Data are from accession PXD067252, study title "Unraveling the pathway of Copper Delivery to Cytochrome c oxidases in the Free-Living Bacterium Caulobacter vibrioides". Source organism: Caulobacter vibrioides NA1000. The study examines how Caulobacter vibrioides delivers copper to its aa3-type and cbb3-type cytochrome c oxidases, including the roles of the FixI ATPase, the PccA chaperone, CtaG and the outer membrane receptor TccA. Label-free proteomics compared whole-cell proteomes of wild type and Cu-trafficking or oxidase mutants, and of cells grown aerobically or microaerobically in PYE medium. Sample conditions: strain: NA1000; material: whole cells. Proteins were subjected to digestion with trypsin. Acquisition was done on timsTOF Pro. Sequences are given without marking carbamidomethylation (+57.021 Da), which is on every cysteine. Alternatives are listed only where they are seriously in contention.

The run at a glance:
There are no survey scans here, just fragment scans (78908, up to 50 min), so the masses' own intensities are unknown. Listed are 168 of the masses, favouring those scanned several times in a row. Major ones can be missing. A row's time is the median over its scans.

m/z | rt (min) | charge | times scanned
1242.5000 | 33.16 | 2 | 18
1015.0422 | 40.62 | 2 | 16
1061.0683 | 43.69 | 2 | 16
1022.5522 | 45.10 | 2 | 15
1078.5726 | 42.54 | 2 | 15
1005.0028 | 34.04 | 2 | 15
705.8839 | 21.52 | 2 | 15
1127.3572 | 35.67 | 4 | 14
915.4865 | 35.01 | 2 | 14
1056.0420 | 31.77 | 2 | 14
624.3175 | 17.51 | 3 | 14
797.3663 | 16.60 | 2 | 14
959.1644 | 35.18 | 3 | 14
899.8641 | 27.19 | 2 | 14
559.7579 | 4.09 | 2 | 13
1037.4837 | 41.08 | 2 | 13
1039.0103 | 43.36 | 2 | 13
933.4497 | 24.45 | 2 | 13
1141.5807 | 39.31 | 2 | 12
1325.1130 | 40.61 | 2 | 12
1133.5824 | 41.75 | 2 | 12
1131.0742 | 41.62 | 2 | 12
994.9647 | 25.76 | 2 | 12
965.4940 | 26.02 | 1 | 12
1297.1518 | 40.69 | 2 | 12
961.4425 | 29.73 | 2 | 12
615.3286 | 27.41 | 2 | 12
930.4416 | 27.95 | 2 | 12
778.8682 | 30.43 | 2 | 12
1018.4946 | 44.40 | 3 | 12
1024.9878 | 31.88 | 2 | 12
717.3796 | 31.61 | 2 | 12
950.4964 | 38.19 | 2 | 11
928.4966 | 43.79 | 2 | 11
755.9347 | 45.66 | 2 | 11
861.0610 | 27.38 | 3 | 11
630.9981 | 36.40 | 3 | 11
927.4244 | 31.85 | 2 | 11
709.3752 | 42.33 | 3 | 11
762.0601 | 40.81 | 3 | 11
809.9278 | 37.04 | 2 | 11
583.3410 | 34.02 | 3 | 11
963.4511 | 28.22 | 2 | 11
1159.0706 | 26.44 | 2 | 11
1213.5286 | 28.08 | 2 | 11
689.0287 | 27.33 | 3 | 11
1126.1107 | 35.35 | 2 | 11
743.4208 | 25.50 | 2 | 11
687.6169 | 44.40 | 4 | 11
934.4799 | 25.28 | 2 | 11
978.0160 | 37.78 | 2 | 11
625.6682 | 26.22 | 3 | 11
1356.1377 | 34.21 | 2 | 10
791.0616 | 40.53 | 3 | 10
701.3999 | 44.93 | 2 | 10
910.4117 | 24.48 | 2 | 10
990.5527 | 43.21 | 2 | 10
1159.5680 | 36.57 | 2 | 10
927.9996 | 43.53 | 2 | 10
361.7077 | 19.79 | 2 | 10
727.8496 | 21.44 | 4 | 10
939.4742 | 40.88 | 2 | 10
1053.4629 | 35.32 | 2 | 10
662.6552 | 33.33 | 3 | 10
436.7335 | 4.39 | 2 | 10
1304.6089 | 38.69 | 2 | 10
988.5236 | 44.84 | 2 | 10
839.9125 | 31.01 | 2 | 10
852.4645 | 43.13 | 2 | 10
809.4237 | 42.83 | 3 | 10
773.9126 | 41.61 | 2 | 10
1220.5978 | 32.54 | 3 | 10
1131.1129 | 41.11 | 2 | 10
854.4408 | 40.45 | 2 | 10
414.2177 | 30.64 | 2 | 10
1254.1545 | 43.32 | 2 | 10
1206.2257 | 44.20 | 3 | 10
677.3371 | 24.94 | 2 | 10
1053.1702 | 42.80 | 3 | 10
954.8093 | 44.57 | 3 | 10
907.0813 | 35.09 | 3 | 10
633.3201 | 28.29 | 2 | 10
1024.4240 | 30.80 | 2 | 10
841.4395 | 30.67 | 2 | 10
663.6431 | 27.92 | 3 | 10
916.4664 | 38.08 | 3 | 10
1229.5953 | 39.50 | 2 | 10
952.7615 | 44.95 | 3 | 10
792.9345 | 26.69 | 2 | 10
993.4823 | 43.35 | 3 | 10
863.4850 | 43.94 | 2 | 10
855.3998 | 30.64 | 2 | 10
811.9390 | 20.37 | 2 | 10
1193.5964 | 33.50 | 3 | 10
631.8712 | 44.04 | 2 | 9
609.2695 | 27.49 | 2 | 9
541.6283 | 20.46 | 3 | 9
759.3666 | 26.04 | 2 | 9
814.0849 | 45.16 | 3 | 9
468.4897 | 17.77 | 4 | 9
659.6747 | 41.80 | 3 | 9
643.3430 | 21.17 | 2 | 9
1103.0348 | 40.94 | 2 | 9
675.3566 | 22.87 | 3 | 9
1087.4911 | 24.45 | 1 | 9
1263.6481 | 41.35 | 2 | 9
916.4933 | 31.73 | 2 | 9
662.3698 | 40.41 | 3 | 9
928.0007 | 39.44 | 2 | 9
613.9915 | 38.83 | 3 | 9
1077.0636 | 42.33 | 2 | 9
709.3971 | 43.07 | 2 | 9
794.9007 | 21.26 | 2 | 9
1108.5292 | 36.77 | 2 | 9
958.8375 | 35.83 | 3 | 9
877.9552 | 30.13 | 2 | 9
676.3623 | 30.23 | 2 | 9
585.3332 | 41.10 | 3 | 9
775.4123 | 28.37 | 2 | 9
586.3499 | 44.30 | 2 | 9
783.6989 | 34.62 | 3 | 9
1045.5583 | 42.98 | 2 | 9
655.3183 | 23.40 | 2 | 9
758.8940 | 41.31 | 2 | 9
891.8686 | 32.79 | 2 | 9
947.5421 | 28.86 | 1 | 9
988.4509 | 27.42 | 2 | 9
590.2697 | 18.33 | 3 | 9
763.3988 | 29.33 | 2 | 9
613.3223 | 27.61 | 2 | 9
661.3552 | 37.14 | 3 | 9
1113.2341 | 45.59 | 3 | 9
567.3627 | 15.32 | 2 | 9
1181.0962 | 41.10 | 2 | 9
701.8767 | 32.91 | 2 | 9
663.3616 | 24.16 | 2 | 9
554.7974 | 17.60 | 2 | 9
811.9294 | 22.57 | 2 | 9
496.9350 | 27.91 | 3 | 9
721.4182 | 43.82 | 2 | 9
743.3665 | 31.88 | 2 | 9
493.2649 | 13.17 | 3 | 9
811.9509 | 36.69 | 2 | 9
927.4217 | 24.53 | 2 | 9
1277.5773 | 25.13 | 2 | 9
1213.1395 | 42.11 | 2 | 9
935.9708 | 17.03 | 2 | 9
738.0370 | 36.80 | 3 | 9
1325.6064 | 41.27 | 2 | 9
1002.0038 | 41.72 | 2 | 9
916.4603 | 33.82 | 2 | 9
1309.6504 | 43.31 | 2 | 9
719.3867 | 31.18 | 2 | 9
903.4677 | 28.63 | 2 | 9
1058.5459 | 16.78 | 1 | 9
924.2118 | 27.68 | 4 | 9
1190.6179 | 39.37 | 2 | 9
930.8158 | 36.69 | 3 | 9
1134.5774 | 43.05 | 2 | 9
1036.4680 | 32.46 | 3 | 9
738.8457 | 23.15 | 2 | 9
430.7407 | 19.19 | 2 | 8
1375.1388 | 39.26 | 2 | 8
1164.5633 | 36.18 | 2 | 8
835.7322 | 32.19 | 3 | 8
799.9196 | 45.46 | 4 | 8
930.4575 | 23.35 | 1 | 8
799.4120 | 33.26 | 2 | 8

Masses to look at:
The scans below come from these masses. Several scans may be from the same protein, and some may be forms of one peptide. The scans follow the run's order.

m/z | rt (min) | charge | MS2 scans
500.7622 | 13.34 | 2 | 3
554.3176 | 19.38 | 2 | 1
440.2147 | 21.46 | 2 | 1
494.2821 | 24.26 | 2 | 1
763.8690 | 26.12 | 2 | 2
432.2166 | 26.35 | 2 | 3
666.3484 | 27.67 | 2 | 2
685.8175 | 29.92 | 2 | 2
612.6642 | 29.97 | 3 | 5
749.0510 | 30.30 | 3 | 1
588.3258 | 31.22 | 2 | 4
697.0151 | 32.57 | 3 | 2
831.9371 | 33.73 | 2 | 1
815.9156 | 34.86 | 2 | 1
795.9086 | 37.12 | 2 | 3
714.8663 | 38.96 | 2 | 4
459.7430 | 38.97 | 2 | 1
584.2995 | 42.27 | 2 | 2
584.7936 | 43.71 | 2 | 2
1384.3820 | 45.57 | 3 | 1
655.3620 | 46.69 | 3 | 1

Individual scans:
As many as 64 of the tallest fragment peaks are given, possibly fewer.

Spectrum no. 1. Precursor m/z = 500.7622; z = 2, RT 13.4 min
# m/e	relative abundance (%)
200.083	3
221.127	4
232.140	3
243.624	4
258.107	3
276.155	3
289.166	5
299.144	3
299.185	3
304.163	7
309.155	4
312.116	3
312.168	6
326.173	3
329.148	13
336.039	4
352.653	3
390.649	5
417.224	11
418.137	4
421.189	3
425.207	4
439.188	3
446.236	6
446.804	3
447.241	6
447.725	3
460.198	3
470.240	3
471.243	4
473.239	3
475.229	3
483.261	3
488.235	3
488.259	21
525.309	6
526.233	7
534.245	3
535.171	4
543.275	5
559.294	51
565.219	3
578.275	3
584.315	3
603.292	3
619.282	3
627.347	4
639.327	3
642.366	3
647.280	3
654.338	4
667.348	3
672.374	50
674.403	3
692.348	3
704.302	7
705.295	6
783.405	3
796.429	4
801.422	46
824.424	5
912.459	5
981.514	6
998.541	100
Assigned peaks:
258.107,int QE
289.166,y2
312.116,b3-NH3
329.148,b3
417.224,y3
425.207,b4-NH3
488.259,y4
559.294,y5
584.315,b6
672.374,y6
783.405,y7-H2O
801.422,y7
912.459,y8-NH3
Ranking:
1. AQEIAAQNR: 99%

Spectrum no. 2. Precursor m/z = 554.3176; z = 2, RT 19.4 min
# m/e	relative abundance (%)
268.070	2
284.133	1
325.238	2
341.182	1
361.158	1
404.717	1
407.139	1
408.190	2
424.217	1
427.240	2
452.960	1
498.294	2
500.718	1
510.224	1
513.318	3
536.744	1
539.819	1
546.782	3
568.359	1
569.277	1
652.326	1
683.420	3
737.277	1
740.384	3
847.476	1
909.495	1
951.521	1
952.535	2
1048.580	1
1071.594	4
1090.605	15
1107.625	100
Assigned peaks:
408.190,y3-NH3
513.318,b5
683.420,b7
951.521,y9
1107.625,p
Ranking:
1. RIVSGVAYSR: 90%

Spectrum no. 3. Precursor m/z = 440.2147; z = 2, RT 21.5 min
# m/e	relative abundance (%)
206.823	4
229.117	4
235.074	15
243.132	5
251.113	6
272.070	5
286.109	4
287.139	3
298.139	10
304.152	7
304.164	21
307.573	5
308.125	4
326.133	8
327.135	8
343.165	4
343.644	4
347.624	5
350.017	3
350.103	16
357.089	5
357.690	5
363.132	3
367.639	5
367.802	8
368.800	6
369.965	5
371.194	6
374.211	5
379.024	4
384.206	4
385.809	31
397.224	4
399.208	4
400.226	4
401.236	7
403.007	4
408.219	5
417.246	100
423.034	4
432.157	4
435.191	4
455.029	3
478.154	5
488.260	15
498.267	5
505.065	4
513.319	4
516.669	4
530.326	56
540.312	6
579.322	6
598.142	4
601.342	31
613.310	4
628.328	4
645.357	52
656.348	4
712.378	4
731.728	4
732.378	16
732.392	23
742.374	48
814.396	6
Assigned peaks:
229.117,int DI
235.074,b2
287.139,y2-NH3
304.164,y2
350.103,b3
357.690,y6-H2O++
400.226,y3-NH3
408.219,p-CH4SO++
417.246,y3
530.326,y4
628.328,y5-NH3
645.357,y5
732.392,y6
Ranking:
1. M[+15.9949]SDILER: 99%

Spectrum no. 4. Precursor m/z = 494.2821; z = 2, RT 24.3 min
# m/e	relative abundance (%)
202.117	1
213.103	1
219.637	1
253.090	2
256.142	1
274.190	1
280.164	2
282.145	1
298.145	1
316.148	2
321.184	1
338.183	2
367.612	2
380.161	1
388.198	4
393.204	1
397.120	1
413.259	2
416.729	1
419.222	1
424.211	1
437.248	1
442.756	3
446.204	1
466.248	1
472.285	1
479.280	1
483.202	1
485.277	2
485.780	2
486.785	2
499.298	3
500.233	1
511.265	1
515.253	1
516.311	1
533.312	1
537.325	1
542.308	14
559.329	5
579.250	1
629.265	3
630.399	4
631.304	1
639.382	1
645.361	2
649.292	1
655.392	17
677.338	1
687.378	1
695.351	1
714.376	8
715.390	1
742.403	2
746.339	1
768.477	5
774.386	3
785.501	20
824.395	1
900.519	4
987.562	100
Assigned peaks:
274.190,y2
280.164,y4++
298.145,b3-H2O
316.148,b3
413.259,y3-NH3
485.277,p-H2O++
485.780,p-H2O++ 13C
542.308,y4-NH3
559.329,y4
655.392,y5-NH3
714.376,b6
768.477,y6-NH3
785.501,y6
900.519,y7
Ranking:
1. SDILERVR: 95%

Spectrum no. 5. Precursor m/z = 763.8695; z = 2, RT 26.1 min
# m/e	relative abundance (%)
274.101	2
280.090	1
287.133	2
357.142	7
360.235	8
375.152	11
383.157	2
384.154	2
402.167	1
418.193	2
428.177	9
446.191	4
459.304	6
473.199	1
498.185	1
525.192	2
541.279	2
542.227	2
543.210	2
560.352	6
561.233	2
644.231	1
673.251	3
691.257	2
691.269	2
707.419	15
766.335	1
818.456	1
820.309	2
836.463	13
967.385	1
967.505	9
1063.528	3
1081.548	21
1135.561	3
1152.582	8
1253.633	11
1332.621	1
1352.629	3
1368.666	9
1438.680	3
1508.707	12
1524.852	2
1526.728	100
Assigned peaks:
274.101,b3
287.133,int TAN
357.142,b4-H2O
360.235,y3
375.152,b4
418.193,a5
428.177,b5-H2O
446.191,b5
459.304,y4
541.279,y9++
542.227,b6-H2O
543.210,b6-NH3
560.352,y5
691.269,b7
707.419,y6
818.456,y7-H2O
820.309,b8
836.463,y7
967.385,b9
967.505,y8
1063.528,y9-H2O
1081.548,y9
1135.561,y10-NH3
1152.582,y10
1253.633,y11
1352.629,b13
1368.666,y12
1526.728,p
Ranking:
1. SADTANMEFTVGKR: 99%

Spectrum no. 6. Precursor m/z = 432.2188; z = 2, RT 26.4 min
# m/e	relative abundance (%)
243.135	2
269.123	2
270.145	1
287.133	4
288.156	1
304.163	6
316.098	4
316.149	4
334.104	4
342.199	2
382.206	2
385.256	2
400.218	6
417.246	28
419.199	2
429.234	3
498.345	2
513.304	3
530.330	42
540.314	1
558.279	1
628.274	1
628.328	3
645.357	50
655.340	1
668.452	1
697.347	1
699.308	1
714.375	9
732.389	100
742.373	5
Against scan 3, this peptide measures about 15.99 Da lighter. Shared peaks include scan 3's y2, y3, y4, y5 and y6. Shifted by that mass: scan 3's b3 to 334.104.
Assigned peaks:
243.135,int LE
287.133,y2-NH3
304.163,y2
316.098,b3-H2O
316.149,int SDI
334.104,b3
400.218,y3-NH3
417.246,y3
429.234,int SDIL
513.304,y4-NH3
530.330,y4
628.328,y5-NH3
645.357,y5
714.375,y6-H2O
732.389,y6
Ranking:
1. MSDILER: 99%

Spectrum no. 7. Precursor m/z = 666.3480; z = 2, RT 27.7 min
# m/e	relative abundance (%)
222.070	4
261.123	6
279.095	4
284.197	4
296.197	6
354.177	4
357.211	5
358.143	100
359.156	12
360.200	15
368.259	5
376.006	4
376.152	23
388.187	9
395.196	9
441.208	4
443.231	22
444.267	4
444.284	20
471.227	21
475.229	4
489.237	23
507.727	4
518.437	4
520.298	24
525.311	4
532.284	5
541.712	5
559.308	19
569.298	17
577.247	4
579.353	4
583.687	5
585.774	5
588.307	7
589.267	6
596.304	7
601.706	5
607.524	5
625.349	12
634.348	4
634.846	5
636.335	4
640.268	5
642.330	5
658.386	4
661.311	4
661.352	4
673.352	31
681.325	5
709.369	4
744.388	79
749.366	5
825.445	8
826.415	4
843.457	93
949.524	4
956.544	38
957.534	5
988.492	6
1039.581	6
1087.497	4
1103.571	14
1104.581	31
Assigned peaks:
284.197,int IVA
358.143,b3-H2O
376.152,b3
444.284,y4
471.227,b4-H2O
489.237,b4
559.308,y5
588.307,b5
634.348,p-CH4SO++
634.846,p-CH4SO++ 13C
673.352,y6
744.388,y7
825.445,y8-H2O
843.457,y8
956.544,y9
1039.581,y10-CH4SO
1103.571,y10
Ranking:
1. EVM[+15.9949]IVANDPTVK: 99%

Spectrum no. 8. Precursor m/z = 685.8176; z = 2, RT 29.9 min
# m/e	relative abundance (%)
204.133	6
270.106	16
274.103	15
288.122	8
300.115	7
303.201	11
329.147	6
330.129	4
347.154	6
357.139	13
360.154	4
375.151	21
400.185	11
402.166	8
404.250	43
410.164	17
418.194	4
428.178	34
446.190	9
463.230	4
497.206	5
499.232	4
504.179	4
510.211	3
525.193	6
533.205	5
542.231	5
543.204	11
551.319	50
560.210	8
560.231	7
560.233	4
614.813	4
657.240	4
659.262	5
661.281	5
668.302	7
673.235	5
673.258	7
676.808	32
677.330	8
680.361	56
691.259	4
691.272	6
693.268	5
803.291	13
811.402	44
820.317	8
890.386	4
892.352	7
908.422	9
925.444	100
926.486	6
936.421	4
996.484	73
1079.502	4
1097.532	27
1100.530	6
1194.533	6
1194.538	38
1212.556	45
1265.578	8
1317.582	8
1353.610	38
Compared with scan 5, this peptide measures about 156.10 Da lighter. Shared peaks include that scan's b3, b4, b5, b7 and b8. Shifted by that mass: scan 5's y3 to 204.133 (y2 here), y4 to 303.201 (y3 here), y5 to 404.250 (y4 here), y6 to 551.319 (y5 here), y7 to 680.361 (y6 here).
Assigned peaks:
204.133,y2
274.103,b3
303.201,y3
347.154,a4
357.139,b4-H2O
375.151,b4
404.250,y4
418.194,a5
428.178,b5-H2O
446.190,b5
463.230,y8++
543.204,b6-NH3
551.319,y5
560.231,b6
673.258,b7-H2O
676.808,p-H2O++
680.361,y6
691.272,b7
803.291,b8-NH3
811.402,y7
820.317,b8
908.422,y8-NH3
925.444,y8
996.484,y9
1097.532,y10
1194.538,y11-H2O
1212.556,y11
1265.578,y12-H2O
Ranking:
1. SADTANMEFTVGK: 99%

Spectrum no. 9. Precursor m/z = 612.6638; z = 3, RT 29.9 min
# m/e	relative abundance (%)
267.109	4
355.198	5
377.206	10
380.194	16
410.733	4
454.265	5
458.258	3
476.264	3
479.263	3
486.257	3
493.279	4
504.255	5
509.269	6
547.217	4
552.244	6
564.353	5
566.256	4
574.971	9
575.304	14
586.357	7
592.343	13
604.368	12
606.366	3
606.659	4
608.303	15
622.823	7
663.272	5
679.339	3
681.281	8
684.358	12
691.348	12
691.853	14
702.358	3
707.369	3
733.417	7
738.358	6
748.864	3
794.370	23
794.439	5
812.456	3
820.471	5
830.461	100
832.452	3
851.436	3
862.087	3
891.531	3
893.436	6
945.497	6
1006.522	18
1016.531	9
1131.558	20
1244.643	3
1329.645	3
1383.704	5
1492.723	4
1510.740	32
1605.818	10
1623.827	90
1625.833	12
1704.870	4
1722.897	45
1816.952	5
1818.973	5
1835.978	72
Assigned peaks:
267.109,int EH
355.198,int PEK
377.206,y3
380.194,int IEH
410.733,b7++
454.265,int PEKV
458.258,y4-H2O
479.263,int VIEH
493.279,int IEHL
504.255,y13+++
564.353,a5
574.971,y15+++
575.304,y15+++ 13C
586.357,y5-H2O
592.343,b5
604.368,y5
606.659,p-H2O+++
622.823,y11++
684.358,int PEKVTE
691.348,y12++
691.853,y12++ 13C
733.417,y6
812.456,y7-H2O
820.471,b7
830.461,y7
945.497,y8
1006.522,b9
1016.531,y9
1131.558,y10
1244.643,y11
1492.723,y13-H2O
1510.740,y13
1605.818,y14-H2O
1623.827,y14
1704.870,y15-H2O
1722.897,y15
1835.978,p
Ranking:
1. IVIEHLDADPEKVTEK: 99%

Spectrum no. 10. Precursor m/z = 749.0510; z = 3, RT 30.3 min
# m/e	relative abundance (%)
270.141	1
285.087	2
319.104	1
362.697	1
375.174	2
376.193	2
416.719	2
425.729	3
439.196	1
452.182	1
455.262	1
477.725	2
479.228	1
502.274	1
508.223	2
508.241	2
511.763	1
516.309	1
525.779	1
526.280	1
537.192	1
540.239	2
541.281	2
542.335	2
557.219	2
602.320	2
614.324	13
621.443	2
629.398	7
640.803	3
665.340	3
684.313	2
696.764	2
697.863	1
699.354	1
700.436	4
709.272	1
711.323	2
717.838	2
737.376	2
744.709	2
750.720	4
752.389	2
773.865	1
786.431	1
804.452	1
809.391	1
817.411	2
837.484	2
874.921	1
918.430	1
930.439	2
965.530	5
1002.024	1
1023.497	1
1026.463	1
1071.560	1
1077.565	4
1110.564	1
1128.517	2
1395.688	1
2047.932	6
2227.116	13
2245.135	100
Assigned peaks:
376.193,b7++
416.719,b8-H2O++
425.729,b8++
516.309,y4
525.779,b10++
526.280,b10++ 13C
541.281,y9++
614.324,b6
629.398,y5
700.436,y6
837.484,y7
1395.688,y12
2245.135,p
Ranking:
1. RSGVVDHVAENDEHALEIVR: 90%

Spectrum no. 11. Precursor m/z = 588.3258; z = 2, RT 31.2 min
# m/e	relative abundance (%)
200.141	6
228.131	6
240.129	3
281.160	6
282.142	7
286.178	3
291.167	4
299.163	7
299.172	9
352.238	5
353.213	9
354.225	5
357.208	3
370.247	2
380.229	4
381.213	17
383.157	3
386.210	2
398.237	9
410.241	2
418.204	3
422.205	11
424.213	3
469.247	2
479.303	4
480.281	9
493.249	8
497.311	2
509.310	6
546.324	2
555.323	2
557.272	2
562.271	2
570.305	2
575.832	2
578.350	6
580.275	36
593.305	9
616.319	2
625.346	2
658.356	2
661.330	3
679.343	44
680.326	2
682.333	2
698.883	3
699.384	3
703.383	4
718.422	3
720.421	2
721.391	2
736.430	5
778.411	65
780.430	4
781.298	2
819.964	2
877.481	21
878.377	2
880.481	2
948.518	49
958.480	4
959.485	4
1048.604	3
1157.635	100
Assigned peaks:
200.141,a2
228.131,b2
281.160,b3-H2O
282.142,b3-NH3
286.178,int VVS
291.167,y3
299.172,b3
370.247,a4
380.229,b4-H2O
381.213,b4-NH3
398.237,b4
422.205,y4
479.303,b5-H2O
480.281,b5-NH3
493.249,y5
497.311,b5
562.271,y6-H2O
580.275,y6
661.330,y7-H2O
679.343,y7
736.430,b8-H2O
778.411,y8
877.481,y9
948.518,y10
Ranking:
1. QVAVVVSAMSGK: 99%

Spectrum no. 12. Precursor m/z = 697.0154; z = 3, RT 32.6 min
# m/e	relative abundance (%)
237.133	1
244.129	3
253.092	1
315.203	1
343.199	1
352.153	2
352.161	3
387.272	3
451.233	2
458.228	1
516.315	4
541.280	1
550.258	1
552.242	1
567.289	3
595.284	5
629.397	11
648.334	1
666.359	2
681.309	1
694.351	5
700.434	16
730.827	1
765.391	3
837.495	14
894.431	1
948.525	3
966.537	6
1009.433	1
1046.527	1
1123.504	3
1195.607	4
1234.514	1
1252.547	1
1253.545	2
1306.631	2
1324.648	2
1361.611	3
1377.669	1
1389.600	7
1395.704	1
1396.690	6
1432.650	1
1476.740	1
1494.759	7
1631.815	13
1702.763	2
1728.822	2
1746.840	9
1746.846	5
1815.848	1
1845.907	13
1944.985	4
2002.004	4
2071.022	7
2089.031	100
Against scan 10, the neutral mass is about 156.11 Da lighter. Shared peaks include scan 10's y4, y5, y6, y7 and y9++. Moved by the same mass: that scan's b6 to 458.228 (b5 here).
Assigned peaks:
237.133,int HV
244.129,b3
253.092,int DH
315.203,y5++
343.199,b4
352.161,int VDH
387.272,y3
451.233,int VVDH
458.228,b5
516.315,y4
541.280,y9++
567.289,a6
595.284,b6
629.397,y5
666.359,a7
694.351,b7
700.434,y6
730.827,b14++
765.391,b8
837.495,y7
894.431,b9
948.525,y8-H2O
966.537,y8
1123.504,b11
1195.607,y10
1252.547,b12
1253.545,b12 13C
1306.631,y11-H2O
1324.648,y11
1361.611,a13
1377.669,y12-H2O
1389.600,b13
1476.740,y13-H2O
1494.759,y13
1631.815,y14
1702.763,b16
1728.822,y15-H2O
1746.840,y15
1815.848,b17
1845.907,y16
1944.985,y17
2002.004,y18
2089.031,p
Ranking:
1. SGVVDHVAENDEHALEIVR: 99%

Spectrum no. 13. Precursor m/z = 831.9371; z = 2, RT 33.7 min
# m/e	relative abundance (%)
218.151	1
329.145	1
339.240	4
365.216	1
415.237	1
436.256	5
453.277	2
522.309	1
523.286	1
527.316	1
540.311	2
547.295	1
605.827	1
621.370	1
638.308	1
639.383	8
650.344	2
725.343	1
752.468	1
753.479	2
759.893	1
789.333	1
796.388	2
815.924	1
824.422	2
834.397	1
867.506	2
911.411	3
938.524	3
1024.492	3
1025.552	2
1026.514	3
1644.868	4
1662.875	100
Assigned peaks:
218.151,y2
339.240,b3
365.216,y3
436.256,y4
453.277,b4
522.309,b5-H2O
523.286,b5-NH3
540.311,b5
621.370,b6-H2O
638.308,y6
639.383,b6
725.343,y7
752.468,b7
796.388,y8
867.506,b8
911.411,y9
938.524,b9
1024.492,y10
1025.552,b10
1662.875,p
Ranking:
1. PKLNSVIDASSDAFAK: 99%

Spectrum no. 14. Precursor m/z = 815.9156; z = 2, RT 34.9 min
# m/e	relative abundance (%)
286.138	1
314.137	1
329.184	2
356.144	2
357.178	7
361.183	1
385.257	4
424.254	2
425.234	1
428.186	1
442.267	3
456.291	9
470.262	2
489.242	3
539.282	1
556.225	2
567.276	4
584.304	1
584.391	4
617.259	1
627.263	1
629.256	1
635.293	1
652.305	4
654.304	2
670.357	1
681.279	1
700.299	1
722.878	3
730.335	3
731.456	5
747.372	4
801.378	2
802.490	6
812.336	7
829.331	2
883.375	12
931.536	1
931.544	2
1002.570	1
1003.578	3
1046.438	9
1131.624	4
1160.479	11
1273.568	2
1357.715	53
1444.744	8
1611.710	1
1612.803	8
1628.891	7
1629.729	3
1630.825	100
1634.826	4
Assigned peaks:
314.137,int SPE
356.144,int PEE
385.257,y3
456.291,y4
556.225,int PEEAE
584.391,y5
627.263,int PEEAEA
629.256,b5
670.357,y12-H2O++
700.299,b6
722.878,y13++
731.456,y6
802.490,y7
829.331,b7
931.536,y8
1002.570,y9
1131.624,y10
1357.715,y12
1444.744,y13
1630.825,p
Ranking:
1. WSPEEAEAFKAPIR: 99%
Looks chimeric with: GLDALNYACYQDAR [z=2] - b3 286.138, b4 357.178, y3 361.183, b5 470.262, y4 489.242, b6 584.304, y5 652.305, b7 747.372, y6 812.336, y7 883.375, y8 1046.438, y9 1160.479, y10 1273.568

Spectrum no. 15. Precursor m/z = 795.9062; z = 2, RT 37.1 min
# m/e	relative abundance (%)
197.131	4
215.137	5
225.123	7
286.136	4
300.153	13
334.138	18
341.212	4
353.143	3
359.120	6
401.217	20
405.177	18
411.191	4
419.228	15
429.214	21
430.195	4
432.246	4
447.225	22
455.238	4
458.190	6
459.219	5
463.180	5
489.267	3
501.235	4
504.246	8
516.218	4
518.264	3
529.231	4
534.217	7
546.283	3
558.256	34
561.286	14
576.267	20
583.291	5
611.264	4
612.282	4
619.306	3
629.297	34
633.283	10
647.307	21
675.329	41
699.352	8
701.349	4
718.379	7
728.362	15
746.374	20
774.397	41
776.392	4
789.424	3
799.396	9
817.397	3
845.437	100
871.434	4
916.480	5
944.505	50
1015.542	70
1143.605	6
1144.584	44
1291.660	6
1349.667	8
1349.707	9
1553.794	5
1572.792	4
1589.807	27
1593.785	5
Assigned peaks:
215.137,a2
225.123,b2-H2O
300.153,b3
334.138,int GFE
359.120,int NED
405.177,int GFEA
419.228,a4
429.214,b4-H2O
432.246,y4
447.225,b4
458.190,int VNED
558.256,b5-H2O
561.286,y5
576.267,b5
619.306,a6
629.297,b6-H2O
647.307,b6
675.329,y6
718.379,a7
728.362,b7-H2O
746.374,b7
774.397,y7
799.396,b8-H2O
817.397,b8
845.437,y8
916.480,b9
944.505,y9
1015.542,y10
1144.584,y11
1291.660,y12
Ranking:
1. EIGFEAVAVNEDVAK: 99%

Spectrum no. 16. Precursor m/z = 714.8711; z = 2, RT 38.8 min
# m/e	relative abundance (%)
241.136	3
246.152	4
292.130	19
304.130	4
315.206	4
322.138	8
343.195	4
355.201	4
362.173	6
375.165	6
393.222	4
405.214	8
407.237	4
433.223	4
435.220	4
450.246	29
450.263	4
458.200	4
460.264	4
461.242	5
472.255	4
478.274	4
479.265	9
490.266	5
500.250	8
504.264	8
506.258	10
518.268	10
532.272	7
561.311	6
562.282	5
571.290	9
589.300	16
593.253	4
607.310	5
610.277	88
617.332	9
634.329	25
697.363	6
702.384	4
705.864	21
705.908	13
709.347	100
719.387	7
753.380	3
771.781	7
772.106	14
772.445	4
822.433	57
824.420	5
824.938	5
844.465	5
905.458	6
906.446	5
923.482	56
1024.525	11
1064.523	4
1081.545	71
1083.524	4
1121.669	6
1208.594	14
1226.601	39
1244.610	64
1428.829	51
Assigned peaks:
304.130,int YGT-H2O
322.138,int YGT
393.222,y3
405.214,b4
433.223,y4-NH3
450.246,y4
506.258,b5
532.272,y10-H2O++
589.300,b6-H2O
593.253,y5-NH3
607.310,b6
610.277,y5
702.384,b7-H2O
705.864,p-H2O++
709.347,y6
822.433,y7
905.458,y8-H2O
906.446,y8-NH3
923.482,y8
1024.525,y9
1064.523,y10-NH3
1081.545,y10
1226.601,y11-H2O
1244.610,y11
Ranking:
1. ALYGTTLVCGFAR: 99%

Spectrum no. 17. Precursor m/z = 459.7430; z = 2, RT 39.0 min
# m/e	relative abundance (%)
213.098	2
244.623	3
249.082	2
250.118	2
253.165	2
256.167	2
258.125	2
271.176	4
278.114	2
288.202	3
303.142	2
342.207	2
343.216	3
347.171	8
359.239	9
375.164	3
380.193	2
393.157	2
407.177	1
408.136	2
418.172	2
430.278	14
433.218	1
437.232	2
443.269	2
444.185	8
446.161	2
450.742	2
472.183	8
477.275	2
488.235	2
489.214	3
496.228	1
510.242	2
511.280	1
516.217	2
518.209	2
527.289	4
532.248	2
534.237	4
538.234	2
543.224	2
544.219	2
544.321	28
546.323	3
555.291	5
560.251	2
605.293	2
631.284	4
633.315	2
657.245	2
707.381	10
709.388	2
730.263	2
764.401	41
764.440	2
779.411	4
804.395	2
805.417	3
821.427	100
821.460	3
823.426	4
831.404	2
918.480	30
Assigned peaks: none made
Ranking: unidentified

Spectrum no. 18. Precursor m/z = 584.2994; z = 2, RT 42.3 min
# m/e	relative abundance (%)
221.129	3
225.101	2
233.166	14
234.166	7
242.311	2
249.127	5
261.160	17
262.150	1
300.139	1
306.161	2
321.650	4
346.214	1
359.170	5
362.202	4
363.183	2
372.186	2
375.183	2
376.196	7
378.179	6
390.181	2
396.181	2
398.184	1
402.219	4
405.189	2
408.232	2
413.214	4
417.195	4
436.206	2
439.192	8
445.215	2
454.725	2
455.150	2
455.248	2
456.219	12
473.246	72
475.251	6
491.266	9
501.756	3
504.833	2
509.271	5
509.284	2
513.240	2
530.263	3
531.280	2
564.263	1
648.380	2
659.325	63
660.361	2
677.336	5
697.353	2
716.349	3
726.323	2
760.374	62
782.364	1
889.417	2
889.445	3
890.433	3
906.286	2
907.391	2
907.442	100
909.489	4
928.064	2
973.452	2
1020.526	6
Assigned peaks:
233.166,a2
261.160,b2
262.150,y2
321.650,y5-NH3++
359.170,y3-NH3
376.196,y3
398.184,int WPN
408.232,b3
445.215,y7-H2O++
456.219,y4-NH3
473.246,y4
491.266,b4-H2O
501.756,y8-H2O++
509.271,b4
659.325,y5
677.336,b5-H2O
760.374,y6
889.417,b7-NH3
907.442,y7
1020.526,y8
Ranking:
1. FLFTWPNSR: 99%

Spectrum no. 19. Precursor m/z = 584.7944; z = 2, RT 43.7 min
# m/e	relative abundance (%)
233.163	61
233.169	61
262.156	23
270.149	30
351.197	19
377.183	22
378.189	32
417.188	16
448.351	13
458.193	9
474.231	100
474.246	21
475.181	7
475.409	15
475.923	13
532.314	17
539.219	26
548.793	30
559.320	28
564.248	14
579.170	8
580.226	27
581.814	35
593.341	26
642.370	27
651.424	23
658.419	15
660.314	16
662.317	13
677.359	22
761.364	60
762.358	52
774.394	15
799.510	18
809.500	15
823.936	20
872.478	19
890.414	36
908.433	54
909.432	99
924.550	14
Against scan 18, the neutral mass is about 0.99 Da heavier. The peaks in common include that scan's y2. Moved by the same mass: scan 18's y3 to 377.183, y4 to 474.231, y5 to 660.314, y6 to 761.364, y7 to 908.433.
Assigned peaks:
233.163,a2
262.156,y2
377.183,y3
474.231,y4
660.314,y5
677.359,b5-H2O
761.364,y6
774.394,b6-H2O
890.414,b7-NH3
908.433,y7
Ranking:
1. FLFTWPN[+0.9840]SR: 98%

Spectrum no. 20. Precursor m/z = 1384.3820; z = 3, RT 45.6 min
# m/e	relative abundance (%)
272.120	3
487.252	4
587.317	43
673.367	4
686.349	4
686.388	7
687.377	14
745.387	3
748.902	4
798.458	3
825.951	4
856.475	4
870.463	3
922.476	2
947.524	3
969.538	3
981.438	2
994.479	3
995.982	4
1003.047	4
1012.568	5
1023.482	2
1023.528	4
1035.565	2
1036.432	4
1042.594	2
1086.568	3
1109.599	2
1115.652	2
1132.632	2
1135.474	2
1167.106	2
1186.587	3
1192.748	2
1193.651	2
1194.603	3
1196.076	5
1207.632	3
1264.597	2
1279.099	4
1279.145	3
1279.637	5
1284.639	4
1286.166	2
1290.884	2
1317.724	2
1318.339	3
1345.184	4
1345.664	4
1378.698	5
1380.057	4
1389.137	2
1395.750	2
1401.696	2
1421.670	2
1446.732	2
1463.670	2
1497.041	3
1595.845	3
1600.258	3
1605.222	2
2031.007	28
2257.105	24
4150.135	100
Assigned peaks:
587.317,y5
686.388,y6
856.475,y8
947.524,b18++
1042.594,b10
1132.632,y10
1186.587,y21++
2031.007,y18
2257.105,y20
4150.135,p
Ranking:
1. SIVANLNTTKPDQLVLADPEPPAYDPEELYGIVPTDVR with an M+1 precursor: 30%
2. SIVANLNTTKPDQ[+0.9840]LVLADPEPPAYDPEELYGIVPTDVR: 25%
Either deamidation, or the instrument picked a heavier isotope.

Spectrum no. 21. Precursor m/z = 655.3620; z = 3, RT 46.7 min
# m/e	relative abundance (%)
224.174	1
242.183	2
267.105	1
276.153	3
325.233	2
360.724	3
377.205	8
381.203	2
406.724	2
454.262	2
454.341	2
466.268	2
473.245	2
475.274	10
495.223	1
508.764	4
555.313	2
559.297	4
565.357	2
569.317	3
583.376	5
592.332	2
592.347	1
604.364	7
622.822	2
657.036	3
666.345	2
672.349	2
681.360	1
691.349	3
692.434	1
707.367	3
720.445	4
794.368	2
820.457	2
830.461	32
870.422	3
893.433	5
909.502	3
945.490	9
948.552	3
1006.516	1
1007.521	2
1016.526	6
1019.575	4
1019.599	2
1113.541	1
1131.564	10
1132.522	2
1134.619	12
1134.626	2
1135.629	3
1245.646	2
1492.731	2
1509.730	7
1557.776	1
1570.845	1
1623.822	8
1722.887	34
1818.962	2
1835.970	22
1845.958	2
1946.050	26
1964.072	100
Relative to scan 9, the neutral mass is about 128.09 Da heavier. Recurring here: scan 9's y7, y8, y9, y10, y11++, y12++, y14 and y15. Moved by the same mass: scan 9's b5 to 720.445 (b6 here), b7 to 948.552 (b8 here), b9 to 1134.619 (b10 here).
Assigned peaks:
224.174,b2-H2O
242.183,b2
276.153,y2
360.724,b6++
377.205,y3
406.724,y7-H2O++
454.341,b4
466.268,b8-NH3++
473.245,y8++
495.223,int EHLD
508.764,y9++
555.313,int PEKVT
559.297,b10-NH3++
583.376,b5
604.364,y5
622.822,y11++
672.349,b12-NH3++
691.349,y12++
720.445,b6
830.461,y7
909.502,b16++
945.490,y8
948.552,b8
1016.526,y9
1019.599,b9
1113.541,y10-H2O
1131.564,y10
1134.619,b10
1135.629,b10 13C
1492.731,y13-H2O
1570.845,b14-NH3
1623.822,y14
1722.887,y15
1818.962,y16-NH3
1835.970,y16
1964.072,p
Ranking:
1. KIVIEHLDADPEKVTEK: 99%

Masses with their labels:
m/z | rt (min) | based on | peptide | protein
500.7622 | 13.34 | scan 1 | AQEIAAQNR | Methylcrotonyl-CoA carboxylase carboxyl transferase subunit (A0A0H3CBL1)
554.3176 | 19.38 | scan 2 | RIVSGVAYSR | Aspartokinase (A0A0H3C6R1)
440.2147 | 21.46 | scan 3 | M[+15.9949]SDILER | acpP
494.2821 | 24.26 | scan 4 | SDILERVR | acpP
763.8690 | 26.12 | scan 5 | SADTANMEFTVGKR | Aspartokinase (A0A0H3C6R1)
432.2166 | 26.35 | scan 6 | MSDILER | acpP
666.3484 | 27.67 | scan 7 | EVM[+15.9949]IVANDPTVK | Methylcrotonyl-CoA carboxylase carboxyl transferase subunit (A0A0H3CBL1)
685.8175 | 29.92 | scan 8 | SADTANMEFTVGK | Aspartokinase (A0A0H3C6R1)
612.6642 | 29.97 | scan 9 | IVIEHLDADPEKVTEK | acpP
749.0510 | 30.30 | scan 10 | RSGVVDHVAENDEHALEIVR | Methylcrotonyl-CoA carboxylase carboxyl transferase subunit (A0A0H3CBL1)
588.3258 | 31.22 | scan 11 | QVAVVVSAMSGK | Aspartokinase (A0A0H3C6R1)
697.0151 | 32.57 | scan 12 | SGVVDHVAENDEHALEIVR | Methylcrotonyl-CoA carboxylase carboxyl transferase subunit (A0A0H3CBL1)
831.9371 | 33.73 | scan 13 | PKLNSVIDASSDAFAK | Methylcrotonyl-CoA carboxylase carboxyl transferase subunit (A0A0H3CBL1)
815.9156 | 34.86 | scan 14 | WSPEEAEAFKAPIR | Methylcrotonyl-CoA carboxylase carboxyl transferase subunit (A0A0H3CBL1)
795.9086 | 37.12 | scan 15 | EIGFEAVAVNEDVAK | Aspartokinase (A0A0H3C6R1)
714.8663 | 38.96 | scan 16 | ALYGTTLVCGFAR | Methylcrotonyl-CoA carboxylase carboxyl transferase subunit (A0A0H3CBL1)
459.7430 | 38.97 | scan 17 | unlabelled | -
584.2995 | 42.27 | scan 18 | FLFTWPNSR | Methylcrotonyl-CoA carboxylase carboxyl transferase subunit (A0A0H3CBL1)
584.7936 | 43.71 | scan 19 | FLFTWPN[+0.9840]SR | Methylcrotonyl-CoA carboxylase carboxyl transferase subunit (A0A0H3CBL1)
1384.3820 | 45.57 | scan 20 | SIVANLNTTKPDQLVLADPEPPAYDPEELYGIVPTDVR with an M+1 precursor (only a guess) | Methylcrotonyl-CoA carboxylase carboxyl transferase subunit (A0A0H3CBL1), if the peptide is right
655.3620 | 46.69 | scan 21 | KIVIEHLDADPEKVTEK | acpP

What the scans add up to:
- Scans 1, 7, 10, 12, 13, 14, 16, 18 and 19: 8 peptides of Methylcrotonyl-CoA carboxylase carboxyl transferase subunit (CCNA_02252, A0A0H3CBL1). These scans cover residues 2-17, 102-113, 128-136, 241-260, 321-333, 433-441 and 464-477 of its 530 residues. Scan 20 may belong here too.
- Scans 2, 5, 8, 11 and 15: 5 peptides of Aspartokinase (CCNA_00886, A0A0H3C6R1). These scans cover residues 35-46, 259-268, 309-322 and 337-351 of its 415 residues.
- Scans 3, 4, 6, 9 and 21: 4 peptides of Acyl carrier protein (acpP, B8GVP4). These scans cover residues 1-26 of its 78 residues.